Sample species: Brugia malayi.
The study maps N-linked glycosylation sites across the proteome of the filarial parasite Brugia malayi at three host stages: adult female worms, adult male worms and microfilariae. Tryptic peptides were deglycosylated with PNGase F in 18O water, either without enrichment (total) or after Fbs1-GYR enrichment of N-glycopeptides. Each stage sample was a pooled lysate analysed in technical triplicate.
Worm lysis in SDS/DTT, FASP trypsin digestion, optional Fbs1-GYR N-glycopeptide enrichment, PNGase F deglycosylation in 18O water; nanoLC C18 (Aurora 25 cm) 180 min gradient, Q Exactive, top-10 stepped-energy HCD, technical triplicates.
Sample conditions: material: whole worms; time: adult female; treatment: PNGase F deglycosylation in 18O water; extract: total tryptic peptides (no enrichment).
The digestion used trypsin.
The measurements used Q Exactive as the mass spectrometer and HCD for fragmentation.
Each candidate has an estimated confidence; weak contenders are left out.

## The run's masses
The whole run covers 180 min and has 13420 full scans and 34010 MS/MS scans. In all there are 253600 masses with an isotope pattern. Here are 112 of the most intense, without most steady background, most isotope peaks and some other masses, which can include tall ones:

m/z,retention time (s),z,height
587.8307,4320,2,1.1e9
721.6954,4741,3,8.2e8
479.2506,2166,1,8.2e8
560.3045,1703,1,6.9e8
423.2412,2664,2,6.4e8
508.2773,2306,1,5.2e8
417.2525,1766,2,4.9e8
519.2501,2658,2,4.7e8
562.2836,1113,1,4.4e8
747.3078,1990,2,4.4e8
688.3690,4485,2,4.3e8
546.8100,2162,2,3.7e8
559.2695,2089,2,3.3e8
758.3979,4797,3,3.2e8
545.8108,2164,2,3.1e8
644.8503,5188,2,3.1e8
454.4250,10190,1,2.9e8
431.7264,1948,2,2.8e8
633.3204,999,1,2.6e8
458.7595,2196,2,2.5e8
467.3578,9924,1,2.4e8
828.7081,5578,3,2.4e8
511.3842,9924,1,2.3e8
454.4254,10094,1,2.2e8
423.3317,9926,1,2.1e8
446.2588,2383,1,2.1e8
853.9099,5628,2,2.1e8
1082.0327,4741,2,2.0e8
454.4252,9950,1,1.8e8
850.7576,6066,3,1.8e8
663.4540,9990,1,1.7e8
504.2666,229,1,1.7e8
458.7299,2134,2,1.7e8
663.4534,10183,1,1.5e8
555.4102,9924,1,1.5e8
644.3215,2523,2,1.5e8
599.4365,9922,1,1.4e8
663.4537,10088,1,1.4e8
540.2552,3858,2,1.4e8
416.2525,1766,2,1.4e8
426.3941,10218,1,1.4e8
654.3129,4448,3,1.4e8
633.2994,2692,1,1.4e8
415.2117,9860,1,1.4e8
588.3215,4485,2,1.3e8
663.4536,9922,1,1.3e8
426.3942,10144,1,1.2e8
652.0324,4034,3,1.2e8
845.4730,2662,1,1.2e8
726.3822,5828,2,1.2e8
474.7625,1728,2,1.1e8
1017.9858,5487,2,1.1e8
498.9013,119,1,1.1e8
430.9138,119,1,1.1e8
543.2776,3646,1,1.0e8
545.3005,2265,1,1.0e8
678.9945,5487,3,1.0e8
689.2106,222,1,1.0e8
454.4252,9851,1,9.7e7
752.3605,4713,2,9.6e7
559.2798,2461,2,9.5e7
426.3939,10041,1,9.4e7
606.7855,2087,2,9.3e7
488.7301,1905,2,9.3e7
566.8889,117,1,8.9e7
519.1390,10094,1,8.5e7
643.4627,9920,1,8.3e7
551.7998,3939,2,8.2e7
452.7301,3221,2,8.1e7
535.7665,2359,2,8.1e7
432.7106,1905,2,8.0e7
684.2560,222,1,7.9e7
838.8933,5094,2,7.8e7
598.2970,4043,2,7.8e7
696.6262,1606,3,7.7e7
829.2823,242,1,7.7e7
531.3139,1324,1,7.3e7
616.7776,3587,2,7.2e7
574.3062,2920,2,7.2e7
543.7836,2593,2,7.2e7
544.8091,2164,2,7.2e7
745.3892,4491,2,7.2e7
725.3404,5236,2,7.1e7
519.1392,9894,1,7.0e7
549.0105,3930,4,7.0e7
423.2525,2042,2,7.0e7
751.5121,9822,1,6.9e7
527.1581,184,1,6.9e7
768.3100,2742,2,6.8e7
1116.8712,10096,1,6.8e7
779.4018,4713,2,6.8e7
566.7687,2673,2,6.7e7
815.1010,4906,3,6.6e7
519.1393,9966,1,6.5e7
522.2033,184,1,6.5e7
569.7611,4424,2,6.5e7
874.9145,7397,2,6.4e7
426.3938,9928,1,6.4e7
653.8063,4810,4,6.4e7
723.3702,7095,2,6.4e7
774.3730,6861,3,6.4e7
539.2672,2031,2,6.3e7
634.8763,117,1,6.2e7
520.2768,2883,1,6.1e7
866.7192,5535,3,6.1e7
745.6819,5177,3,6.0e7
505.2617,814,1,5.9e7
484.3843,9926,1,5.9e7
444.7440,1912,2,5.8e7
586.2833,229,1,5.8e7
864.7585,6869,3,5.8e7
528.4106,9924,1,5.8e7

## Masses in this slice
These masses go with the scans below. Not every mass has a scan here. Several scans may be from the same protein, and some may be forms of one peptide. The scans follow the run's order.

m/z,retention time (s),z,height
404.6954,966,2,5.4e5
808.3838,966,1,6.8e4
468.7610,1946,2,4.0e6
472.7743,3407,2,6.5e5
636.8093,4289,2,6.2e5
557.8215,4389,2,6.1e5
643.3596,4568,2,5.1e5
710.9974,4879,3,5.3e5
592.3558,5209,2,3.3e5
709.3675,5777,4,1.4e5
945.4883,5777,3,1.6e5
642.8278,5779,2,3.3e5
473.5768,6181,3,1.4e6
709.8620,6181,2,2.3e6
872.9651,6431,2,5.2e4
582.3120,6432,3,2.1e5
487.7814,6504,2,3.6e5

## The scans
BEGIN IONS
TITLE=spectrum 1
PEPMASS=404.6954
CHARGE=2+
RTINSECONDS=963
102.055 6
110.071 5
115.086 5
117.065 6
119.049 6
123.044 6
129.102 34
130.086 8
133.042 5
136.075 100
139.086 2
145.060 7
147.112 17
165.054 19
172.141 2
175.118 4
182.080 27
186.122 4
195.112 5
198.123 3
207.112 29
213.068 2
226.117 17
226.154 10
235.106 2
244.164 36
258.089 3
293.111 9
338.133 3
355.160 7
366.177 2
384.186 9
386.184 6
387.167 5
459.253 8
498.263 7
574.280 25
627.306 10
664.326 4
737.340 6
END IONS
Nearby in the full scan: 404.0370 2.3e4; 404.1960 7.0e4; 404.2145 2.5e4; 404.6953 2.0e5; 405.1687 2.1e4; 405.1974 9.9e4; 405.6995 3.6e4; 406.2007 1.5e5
Best candidate: AYDTNPK
Assignment confidence: very high, 99%
Source protein: 6-phosphogluconate dehydrogenase, decarboxylating (Bm13964, A0A1I9G2L1)
What each peak is: 147.112 (y1 +K), 244.164 (y2 +P), 459.253 (y4 +TN), 574.280 (y5 +D), 737.340 (y6 +Y), 235.106 (b2 +AY), 129.102 (y1-H2O), 130.086 (y1-NH3), 226.154 (y2-H2O), 207.112 (a2), 136.075 (Imm-Y)

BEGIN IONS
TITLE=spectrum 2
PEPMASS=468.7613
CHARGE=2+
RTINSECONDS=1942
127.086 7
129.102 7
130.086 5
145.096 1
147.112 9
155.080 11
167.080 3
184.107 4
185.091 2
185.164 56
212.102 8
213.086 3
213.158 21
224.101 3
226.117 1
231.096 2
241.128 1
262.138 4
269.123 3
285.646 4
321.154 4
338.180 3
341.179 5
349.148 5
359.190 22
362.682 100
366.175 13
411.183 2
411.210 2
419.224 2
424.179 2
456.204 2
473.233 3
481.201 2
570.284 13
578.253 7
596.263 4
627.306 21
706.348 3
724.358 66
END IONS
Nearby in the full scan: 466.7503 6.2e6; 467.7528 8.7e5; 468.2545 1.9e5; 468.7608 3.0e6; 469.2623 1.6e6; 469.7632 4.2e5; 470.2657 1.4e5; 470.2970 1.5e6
Best candidate: VLPGPNPDK
Assignment confidence: very high, 99%
Source protein: 6-phosphogluconate dehydrogenase, decarboxylating (Bm13964, A0A1I9G2L1)
What each peak is: 147.112 (y1 +K), 262.138 (y2 +D), 359.190 (y3 +P), 473.233 (y4 +N), 570.284 (y5 +P), 285.646 (y5²⁺), 627.306 (y6 +G), 724.358 (y7 +P), 362.682 (y7²⁺), 419.224 (y8²⁺ +L), 213.158 (b2 +VL), 129.102 (y1-H2O), 130.086 (y1-NH3), 341.179 (y3-H2O), 456.204 (y4-NH3), 706.348 (y7-H2O), 185.164 (a2), 127.086 (internal PG-CO), 155.080 (internal PG), 184.107 (internal PN-CO), 185.091 (internal PD-CO), 212.102 (internal PN), 213.086 (internal PD), 269.123 (internal GPN), 366.175 (internal PGPN), 424.179 (internal PNPD), 578.253 (internal PGPNPD)

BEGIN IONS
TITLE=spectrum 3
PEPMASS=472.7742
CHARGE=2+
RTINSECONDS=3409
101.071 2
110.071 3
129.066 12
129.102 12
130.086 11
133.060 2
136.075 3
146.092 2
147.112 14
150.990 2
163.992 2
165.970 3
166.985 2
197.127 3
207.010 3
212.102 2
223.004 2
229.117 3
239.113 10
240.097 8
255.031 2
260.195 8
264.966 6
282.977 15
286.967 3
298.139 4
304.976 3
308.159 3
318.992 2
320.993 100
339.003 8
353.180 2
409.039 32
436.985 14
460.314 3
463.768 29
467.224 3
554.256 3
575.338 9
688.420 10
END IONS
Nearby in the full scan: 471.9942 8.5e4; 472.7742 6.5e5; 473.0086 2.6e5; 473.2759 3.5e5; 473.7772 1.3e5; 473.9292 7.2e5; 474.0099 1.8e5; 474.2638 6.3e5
Best candidate: QQLDSLLK
Assignment confidence: very high, 99%
Source protein: Uncharacterized protein (Bm17718, A0A4E9FL41)
What each peak is: 147.112 (y1 +K), 260.195 (y2 +L), 460.314 (y4 +SL), 575.338 (y5 +D), 688.420 (y6 +L), 129.102 (y1-H2O), 130.086 (y1-NH3), 239.113 (b2-H2O), 240.097 (b2-NH3), 353.180 (b3-NH3), 467.224 (b4-H2O), 554.256 (b5-H2O), 101.071 (a1), 463.768 (precursor-H2O²⁺)

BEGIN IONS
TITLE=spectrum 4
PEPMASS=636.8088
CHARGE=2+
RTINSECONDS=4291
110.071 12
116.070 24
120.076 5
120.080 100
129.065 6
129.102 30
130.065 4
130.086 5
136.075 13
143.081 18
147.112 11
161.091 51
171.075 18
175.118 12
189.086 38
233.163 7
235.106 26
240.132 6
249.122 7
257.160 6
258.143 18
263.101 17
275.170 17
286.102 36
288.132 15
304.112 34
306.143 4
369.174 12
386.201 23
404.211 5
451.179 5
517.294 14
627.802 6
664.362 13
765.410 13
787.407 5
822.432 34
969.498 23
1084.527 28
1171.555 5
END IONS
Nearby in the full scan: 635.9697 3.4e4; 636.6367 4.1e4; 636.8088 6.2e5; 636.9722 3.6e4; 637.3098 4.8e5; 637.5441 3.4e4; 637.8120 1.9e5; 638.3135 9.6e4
Best candidate: TSDFGTFLEQK
Assignment confidence: very high, 99%
Source protein: BMA-CHP-1, isoform b (Bma-chp-1, A0A0K0JRP1)
What each peak is: 147.112 (y1 +K), 275.170 (y2 +Q), 404.211 (y3 +E), 517.294 (y4 +L), 664.362 (y5 +F), 765.410 (y6 +T), 822.432 (y7 +G), 969.498 (y8 +F), 1084.527 (y9 +D), 1171.555 (y10 +S), 189.086 (b2 +TS), 304.112 (b3 +D), 451.179 (b4 +F), 129.102 (y1-H2O), 130.086 (y1-NH3), 257.160 (y2-H2O), 258.143 (y2-NH3), 386.201 (y3-H2O), 171.075 (b2-H2O), 286.102 (b3-H2O), 161.091 (a2), 627.802 (precursor-H2O²⁺), 235.106 (internal DF-CO), 249.122 (internal TF), 263.101 (internal DF), 288.132 (internal FGT-H2O), 306.143 (internal FGT), 120.080 (Imm-F)

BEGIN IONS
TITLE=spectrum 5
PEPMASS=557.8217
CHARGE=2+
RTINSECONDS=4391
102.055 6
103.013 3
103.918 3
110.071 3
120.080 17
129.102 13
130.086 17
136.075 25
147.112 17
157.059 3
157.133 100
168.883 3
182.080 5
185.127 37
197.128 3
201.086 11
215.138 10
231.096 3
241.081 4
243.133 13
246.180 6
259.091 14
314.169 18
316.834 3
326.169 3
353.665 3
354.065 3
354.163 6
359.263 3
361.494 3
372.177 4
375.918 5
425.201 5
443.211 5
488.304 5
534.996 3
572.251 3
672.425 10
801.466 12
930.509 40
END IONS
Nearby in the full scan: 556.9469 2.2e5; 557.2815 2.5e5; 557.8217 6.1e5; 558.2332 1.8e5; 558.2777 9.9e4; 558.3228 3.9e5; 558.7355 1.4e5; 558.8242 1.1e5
Best candidate: AIEEIAEIVK
Assignment confidence: very high, 99%
Source protein: Bm2081 (bma-vgln-1, A0A0I9NA26)
What each peak is: 147.112 (y1 +K), 246.180 (y2 +V), 359.263 (y3 +I), 488.304 (y4 +E), 672.425 (y6 +IA), 801.466 (y7 +E), 930.509 (y8 +E), 185.127 (b2 +AI), 314.169 (b3 +E), 443.211 (b4 +E), 129.102 (y1-H2O), 130.086 (y1-NH3), 425.201 (b4-H2O), 157.133 (a2), 201.086 (internal AE), 215.138 (internal IE-CO), 231.096 (internal EE-CO), 241.081 (internal EE-H2O), 243.133 (internal IE), 259.091 (internal EE), 354.163 (internal IEE-H2O), 372.177 (internal IEE), 102.055 (Imm-E)

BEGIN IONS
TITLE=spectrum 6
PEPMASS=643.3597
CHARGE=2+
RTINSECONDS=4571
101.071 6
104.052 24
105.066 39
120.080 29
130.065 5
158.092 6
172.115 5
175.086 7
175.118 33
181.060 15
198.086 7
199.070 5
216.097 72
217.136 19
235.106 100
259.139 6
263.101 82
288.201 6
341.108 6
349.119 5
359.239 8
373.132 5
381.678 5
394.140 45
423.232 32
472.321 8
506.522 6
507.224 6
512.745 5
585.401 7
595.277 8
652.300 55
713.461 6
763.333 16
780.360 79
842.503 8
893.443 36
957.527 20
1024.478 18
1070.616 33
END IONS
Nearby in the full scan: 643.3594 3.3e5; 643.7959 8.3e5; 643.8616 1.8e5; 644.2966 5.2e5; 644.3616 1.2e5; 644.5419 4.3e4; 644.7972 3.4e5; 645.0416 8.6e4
Best candidate: SQIDEQLLAIR
Assignment confidence: very high, 99%
Source protein: Eukaryotic translation initiation factor 3 subunit L (Bm2278, A8PHP4)
What each peak is: 175.118 (y1 +R), 288.201 (y2 +I), 359.239 (y3 +A), 472.321 (y4 +L), 585.401 (y5 +L), 713.461 (y6 +Q), 842.503 (y7 +E), 957.527 (y8 +D), 1070.616 (y9 +I), 216.097 (b2 +SQ), 158.092 (y1-NH3), 198.086 (b2-H2O), 199.070 (b2-NH3), 373.132 (internal DEQ), 101.071 (Imm-Q)
Likely also present: DFMIQGGDFTR, 2+, precursor 643.80. Ions: 263.101 (b2), 394.140 (b3), 423.232 (y3), 507.224 (b4), 595.277 (y5), 652.300 (y6), 780.360 (y7), 893.443 (y8), 1024.478 (y9)

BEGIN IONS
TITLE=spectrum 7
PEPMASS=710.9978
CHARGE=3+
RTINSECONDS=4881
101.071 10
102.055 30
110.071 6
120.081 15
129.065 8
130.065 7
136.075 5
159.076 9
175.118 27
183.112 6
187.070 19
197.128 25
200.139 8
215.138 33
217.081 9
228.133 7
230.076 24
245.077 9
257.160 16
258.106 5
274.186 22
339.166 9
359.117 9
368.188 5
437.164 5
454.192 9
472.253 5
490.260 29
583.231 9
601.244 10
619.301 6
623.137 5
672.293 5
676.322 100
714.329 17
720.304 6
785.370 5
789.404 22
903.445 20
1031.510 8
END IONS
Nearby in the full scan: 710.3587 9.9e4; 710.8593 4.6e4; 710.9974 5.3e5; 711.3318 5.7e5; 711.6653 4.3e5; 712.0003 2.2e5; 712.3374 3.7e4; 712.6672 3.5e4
Best candidate: EINDEIADAEQNLGESEVR
Assignment confidence: very high, 99%
Source protein: 26S proteasome non-ATPase regulatory subunit 6 (bma-rpn-7, A0A0J9Y1C6)
What each peak is: 175.118 (y1 +R), 274.186 (y2 +V), 490.260 (y4 +SE), 619.301 (y5 +E), 676.322 (y6 +G), 789.404 (y7 +L), 903.445 (y8 +N), 1031.510 (y9 +Q), 601.244 (b5), 714.329 (b6 +I), 785.370 (b7 +A), 257.160 (y2-NH3), 472.253 (y4-H2O), 339.166 (b3-H2O), 454.192 (b4-H2O), 583.231 (b5-H2O), 102.055 (a1), 215.138 (a2), 159.076 (internal AD-CO), 187.070 (internal AD), 200.139 (internal IN-CO), 217.081 (internal ES), 228.133 (internal IN), 230.076 (internal ND), 245.077 (internal DE), 258.106 (internal EQ), 359.117 (internal NDE), 101.071 (Imm-Q)

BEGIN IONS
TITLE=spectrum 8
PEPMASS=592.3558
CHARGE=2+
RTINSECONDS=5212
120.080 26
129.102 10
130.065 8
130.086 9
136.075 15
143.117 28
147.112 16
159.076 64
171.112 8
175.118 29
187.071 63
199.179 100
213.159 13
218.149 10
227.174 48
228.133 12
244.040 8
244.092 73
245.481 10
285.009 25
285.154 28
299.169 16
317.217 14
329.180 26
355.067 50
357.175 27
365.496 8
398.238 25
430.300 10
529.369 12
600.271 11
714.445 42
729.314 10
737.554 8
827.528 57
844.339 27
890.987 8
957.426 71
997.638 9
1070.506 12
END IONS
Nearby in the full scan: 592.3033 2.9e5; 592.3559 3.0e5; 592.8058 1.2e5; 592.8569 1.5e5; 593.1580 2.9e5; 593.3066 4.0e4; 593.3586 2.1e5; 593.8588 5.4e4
Best candidate: DAGLLNAVIVAK
Assignment confidence: very high, 99%
Source protein: BMA-UBXN-2 (Bma-ubxn-2, A0A4E9EWT2)
What each peak is: 147.112 (y1 +K), 218.149 (y2 +A), 317.217 (y3 +V), 430.300 (y4 +I), 529.369 (y5 +V), 714.445 (y7 +NA), 827.528 (y8 +L), 997.638 (y10 +GL), 187.071 (b2 +DA), 244.092 (b3 +G), 357.175 (b4 +L), 129.102 (y1-H2O), 130.086 (y1-NH3), 159.076 (a2), 329.180 (a4), 285.154 (internal NAV), 299.169 (internal LNA), 398.238 (internal GLLN)

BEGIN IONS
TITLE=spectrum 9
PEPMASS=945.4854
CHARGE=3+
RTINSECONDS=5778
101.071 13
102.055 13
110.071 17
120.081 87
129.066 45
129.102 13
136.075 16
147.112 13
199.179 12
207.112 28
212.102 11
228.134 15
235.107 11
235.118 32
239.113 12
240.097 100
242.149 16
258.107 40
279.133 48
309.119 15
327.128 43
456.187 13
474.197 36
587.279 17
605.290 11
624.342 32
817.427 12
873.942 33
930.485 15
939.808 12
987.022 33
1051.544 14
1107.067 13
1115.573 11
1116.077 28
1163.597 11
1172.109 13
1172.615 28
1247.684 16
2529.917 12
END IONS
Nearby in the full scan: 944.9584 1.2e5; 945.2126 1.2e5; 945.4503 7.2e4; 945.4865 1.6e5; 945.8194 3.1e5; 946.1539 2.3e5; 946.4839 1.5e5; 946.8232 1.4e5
Best candidate: EQSFLQELLNEQQPHQQLQQQLK
Assignment confidence: high, 90%
Source protein: Uncharacterized protein (Bm17718, A0A4E9FL41)
What each peak is: 147.112 (y1 +K), 1247.684 (y10), 624.342 (y10²⁺), 873.942 (y14²⁺), 930.485 (y15²⁺ +L), 987.022 (y16²⁺ +L), 1051.544 (y17²⁺ +E), 1115.573 (y18²⁺ +Q), 1172.109 (y19²⁺ +L), 258.107 (b2 +EQ), 605.290 (b5 +SFL), 129.102 (y1-H2O), 1107.067 (y18-NH3²⁺), 1163.597 (y19-NH3²⁺), 240.097 (b2-H2O), 327.128 (b3-H2O), 474.197 (b4-H2O), 587.279 (b5-H2O), 102.055 (a1), 939.808 (precursor-NH3³⁺), 207.112 (internal SF-CO), 228.134 (internal LN), 235.107 (internal SF), 235.118 (internal PH), 242.149 (internal LQ), 101.071 (Imm-Q), 110.071 (Imm-H), 120.081 (Imm-F), 1116.077 (y18²⁺ iso1), 1172.615 (y19²⁺ iso1)

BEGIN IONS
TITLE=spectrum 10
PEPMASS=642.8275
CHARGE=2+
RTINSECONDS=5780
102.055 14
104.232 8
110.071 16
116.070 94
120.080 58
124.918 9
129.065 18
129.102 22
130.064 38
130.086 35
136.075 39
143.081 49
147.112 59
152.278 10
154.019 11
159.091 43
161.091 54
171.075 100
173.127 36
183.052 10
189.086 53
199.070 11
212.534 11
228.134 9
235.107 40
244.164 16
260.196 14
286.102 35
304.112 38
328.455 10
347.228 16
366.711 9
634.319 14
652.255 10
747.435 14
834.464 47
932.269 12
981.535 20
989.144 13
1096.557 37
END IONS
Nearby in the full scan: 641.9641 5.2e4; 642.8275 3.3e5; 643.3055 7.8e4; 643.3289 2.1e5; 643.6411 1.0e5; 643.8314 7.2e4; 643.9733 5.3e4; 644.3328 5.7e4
Best candidate: STDFSTWLSLK
Assignment confidence: very high, 99%
Source protein: BMA-CHP-1, isoform b (Bma-chp-1, A0A0K0JRP1)
What each peak is: 147.112 (y1 +K), 260.196 (y2 +L), 347.228 (y3 +S), 747.435 (y6 +TWL), 834.464 (y7 +S), 981.535 (y8 +F), 1096.557 (y9 +D), 189.086 (b2 +ST), 304.112 (b3 +D), 129.102 (y1-H2O), 130.086 (y1-NH3), 171.075 (b2-H2O), 286.102 (b3-H2O), 161.091 (a2), 235.107 (internal FS), 120.080 (Imm-F), 159.091 (Imm-W)

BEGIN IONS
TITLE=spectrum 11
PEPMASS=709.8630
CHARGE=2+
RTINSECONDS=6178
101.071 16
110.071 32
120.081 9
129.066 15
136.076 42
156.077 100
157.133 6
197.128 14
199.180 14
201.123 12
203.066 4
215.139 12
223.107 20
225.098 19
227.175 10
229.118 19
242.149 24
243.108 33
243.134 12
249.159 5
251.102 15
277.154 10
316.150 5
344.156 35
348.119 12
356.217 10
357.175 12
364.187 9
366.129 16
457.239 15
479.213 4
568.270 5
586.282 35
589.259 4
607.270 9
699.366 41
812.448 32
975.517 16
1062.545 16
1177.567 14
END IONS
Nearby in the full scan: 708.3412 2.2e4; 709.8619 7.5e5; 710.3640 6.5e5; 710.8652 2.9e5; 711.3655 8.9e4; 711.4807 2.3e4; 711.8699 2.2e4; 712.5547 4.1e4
Best candidate: GALDSYLIEITSH
Assignment confidence: very high, 99%
Source protein: 6-phosphogluconate dehydrogenase, decarboxylating (Bm13964, A0A1I9G2L1)
What each peak is: 156.077 (y1 +H), 243.108 (y2 +S), 344.156 (y3 +T), 457.239 (y4 +I), 586.282 (y5 +E), 699.366 (y6 +I), 812.448 (y7 +L), 975.517 (y8 +Y), 1062.545 (y9 +S), 1177.567 (y10 +D), 129.066 (b2 +GA), 242.149 (b3 +L), 357.175 (b4 +D), 607.270 (b6 +SY), 225.098 (y2-H2O), 568.270 (y5-H2O), 589.259 (b6-H2O), 101.071 (a2), 197.128 (internal IT-H2O), 199.180 (internal LI-CO), 201.123 (internal LD-CO), 203.066 (internal DS), 215.139 (internal IT), 223.107 (internal SY-CO), 227.175 (internal LI), 229.118 (internal LD), 243.134 (internal IE), 249.159 (internal YL-CO), 251.102 (internal SY), 277.154 (internal YL), 316.150 (internal LDS), 348.119 (internal DSY-H2O), 356.217 (internal LIE), 364.187 (internal SYL), 366.129 (internal DSY), 479.213 (internal LDSY), 110.071 (Imm-H), 136.076 (Imm-Y)

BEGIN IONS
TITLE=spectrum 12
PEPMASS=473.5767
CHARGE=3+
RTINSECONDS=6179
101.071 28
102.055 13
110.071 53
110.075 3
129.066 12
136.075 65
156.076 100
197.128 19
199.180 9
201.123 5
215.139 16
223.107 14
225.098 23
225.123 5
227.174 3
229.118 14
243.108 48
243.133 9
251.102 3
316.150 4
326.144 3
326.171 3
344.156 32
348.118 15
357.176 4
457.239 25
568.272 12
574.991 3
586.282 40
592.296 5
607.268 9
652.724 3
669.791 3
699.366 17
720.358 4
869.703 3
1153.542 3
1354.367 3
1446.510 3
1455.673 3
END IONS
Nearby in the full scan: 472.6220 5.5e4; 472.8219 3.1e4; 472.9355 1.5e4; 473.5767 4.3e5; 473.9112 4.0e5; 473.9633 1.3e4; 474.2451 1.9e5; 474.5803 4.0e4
Same neutral mass as scan 11, at another charge and at about the same time. Recurring here: that scan's b4, b6, y1, y2, y3, y4, y5 and y6.
Best candidate: GALDSYLIEITSH
Assignment confidence: very high, 99%
Source protein: 6-phosphogluconate dehydrogenase, decarboxylating (Bm13964, A0A1I9G2L1)
What each peak is: 156.076 (y1 +H), 243.108 (y2 +S), 344.156 (y3 +T), 457.239 (y4 +I), 586.282 (y5 +E), 699.366 (y6 +I), 129.066 (b2 +GA), 357.176 (b4 +LD), 607.268 (b6 +SY), 720.358 (b7 +L), 225.098 (y2-H2O), 326.144 (y3-H2O), 568.272 (y5-H2O), 101.071 (a2), 197.128 (internal IT-H2O), 199.180 (internal LI-CO), 201.123 (internal LD-CO), 215.139 (internal IT), 223.107 (internal SY-CO), 225.123 (internal IE-H2O), 227.174 (internal LI), 229.118 (internal LD), 243.133 (internal IE), 251.102 (internal SY), 316.150 (internal LDS), 102.055 (Imm-E), 110.071 (Imm-H), 136.075 (Imm-Y)

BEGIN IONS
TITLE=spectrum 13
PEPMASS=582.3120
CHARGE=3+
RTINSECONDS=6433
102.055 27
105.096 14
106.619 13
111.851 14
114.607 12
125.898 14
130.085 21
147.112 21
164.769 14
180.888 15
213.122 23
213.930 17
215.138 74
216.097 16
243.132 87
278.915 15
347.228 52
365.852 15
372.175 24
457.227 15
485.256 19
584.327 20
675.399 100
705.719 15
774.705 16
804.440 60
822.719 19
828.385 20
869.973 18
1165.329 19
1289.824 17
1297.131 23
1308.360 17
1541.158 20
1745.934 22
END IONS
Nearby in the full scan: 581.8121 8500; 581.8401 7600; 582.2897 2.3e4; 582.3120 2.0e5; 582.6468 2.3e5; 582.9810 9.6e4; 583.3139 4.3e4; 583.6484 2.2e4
Best candidate: IEEIVEDLESQISLK
Assignment confidence: very high, 99%
Source protein: Bm2081 (bma-vgln-1, A0A0I9NA26)
What each peak is: 147.112 (y1 +K), 347.228 (y3 +SL), 675.399 (y6 +SQI), 804.440 (y7 +E), 243.132 (b2 +IE), 372.175 (b3 +E), 485.256 (b4 +I), 584.327 (b5 +V), 828.385 (b7 +ED), 130.085 (y1-NH3), 215.138 (a2), 216.097 (internal SQ), 457.227 (internal IVED), 102.055 (Imm-E)

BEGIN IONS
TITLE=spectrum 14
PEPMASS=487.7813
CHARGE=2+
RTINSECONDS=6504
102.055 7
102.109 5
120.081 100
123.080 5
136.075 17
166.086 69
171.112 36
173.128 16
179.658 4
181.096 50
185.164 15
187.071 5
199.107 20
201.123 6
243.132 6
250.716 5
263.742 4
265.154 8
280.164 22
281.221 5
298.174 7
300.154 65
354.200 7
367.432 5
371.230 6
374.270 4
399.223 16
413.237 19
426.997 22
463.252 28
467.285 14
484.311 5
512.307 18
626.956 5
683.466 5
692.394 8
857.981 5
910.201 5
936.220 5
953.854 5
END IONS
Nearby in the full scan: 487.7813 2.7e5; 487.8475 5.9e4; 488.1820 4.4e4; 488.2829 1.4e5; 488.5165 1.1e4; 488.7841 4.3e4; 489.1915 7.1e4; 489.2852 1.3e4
Best candidate: LGELVPTVF
Assignment confidence: very high, 99%
Source protein: BMA-UBXN-2 (Bma-ubxn-2, A0A4E9EWT2)
What each peak is: 166.086 (y1 +F), 265.154 (y2 +V), 463.252 (y4 +PT), 171.112 (b2 +LG), 300.154 (b3 +E), 413.237 (b4 +L), 512.307 (b5 +V), 692.394 (b7-H2O), 484.311 (a5), 173.128 (internal TV-CO), 181.096 (internal PT-H2O), 187.071 (internal GE), 199.107 (internal PT), 201.123 (internal TV), 243.132 (internal EL), 280.164 (internal VPT-H2O), 298.174 (internal VPT), 399.223 (internal GELV), 102.055 (Imm-E), 120.081 (Imm-F)

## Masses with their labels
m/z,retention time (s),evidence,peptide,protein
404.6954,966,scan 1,AYDTNPK,"6-phosphogluconate dehydrogenase, decarboxylating (A0A1I9G2L1)"
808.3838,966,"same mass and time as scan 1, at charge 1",AYDTNPK,"6-phosphogluconate dehydrogenase, decarboxylating (A0A1I9G2L1)"
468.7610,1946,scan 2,VLPGPNPDK,"6-phosphogluconate dehydrogenase, decarboxylating (A0A1I9G2L1)"
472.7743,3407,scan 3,QQLDSLLK,Uncharacterized protein (A0A4E9FL41)
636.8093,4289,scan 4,TSDFGTFLEQK,Bma-chp-1
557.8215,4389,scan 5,AIEEIAEIVK,bma-vgln-1
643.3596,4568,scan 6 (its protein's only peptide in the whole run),SQIDEQLLAIR,Bm2278 (rests on one peptide)
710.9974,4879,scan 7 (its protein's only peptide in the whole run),EINDEIADAEQNLGESEVR,bma-rpn-7 (rests on one peptide)
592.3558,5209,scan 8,DAGLLNAVIVAK,Bma-ubxn-2
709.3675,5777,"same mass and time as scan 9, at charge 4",EQSFLQELLNEQQPHQQLQQQLK,Uncharacterized protein (A0A4E9FL41)
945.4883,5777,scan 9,EQSFLQELLNEQQPHQQLQQQLK,Uncharacterized protein (A0A4E9FL41)
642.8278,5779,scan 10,STDFSTWLSLK,Bma-chp-1
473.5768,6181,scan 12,GALDSYLIEITSH,"6-phosphogluconate dehydrogenase, decarboxylating (A0A1I9G2L1)"
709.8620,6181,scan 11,GALDSYLIEITSH,"6-phosphogluconate dehydrogenase, decarboxylating (A0A1I9G2L1)"
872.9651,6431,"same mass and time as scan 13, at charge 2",IEEIVEDLESQISLK,bma-vgln-1
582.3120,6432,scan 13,IEEIVEDLESQISLK,bma-vgln-1
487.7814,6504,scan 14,LGELVPTVF,Bma-ubxn-2

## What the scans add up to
- Scans 1, 2, 11 and 12: 3 peptides of 6-phosphogluconate dehydrogenase, decarboxylating (Bm13964, A0A1I9G2L1). These scans cover residues 279-291, 356-364 and 434-440 of its 538 residues.
- Scans 3 and 9: 2 peptides of Uncharacterized protein (Bm17718, A0A4E9FL41). These scans cover residues 72-94 and 402-409 of its 416 residues.
- Scans 4 and 10: 2 peptides of BMA-CHP-1, isoform b (Bma-chp-1, A0A0K0JRP1). These scans cover residues 85-95 and 225-235 of its 351 residues.
- Scans 5 and 13: 2 peptides of Bm2081 (bma-vgln-1, A0A0I9NA26). These scans cover residues 514-523 and 885-899 of its 1266 residues.
- Scans 8 and 14: 2 peptides of BMA-UBXN-2 (Bma-ubxn-2, A0A4E9EWT2). These scans cover residues 192-200 and 313-324 of its 326 residues.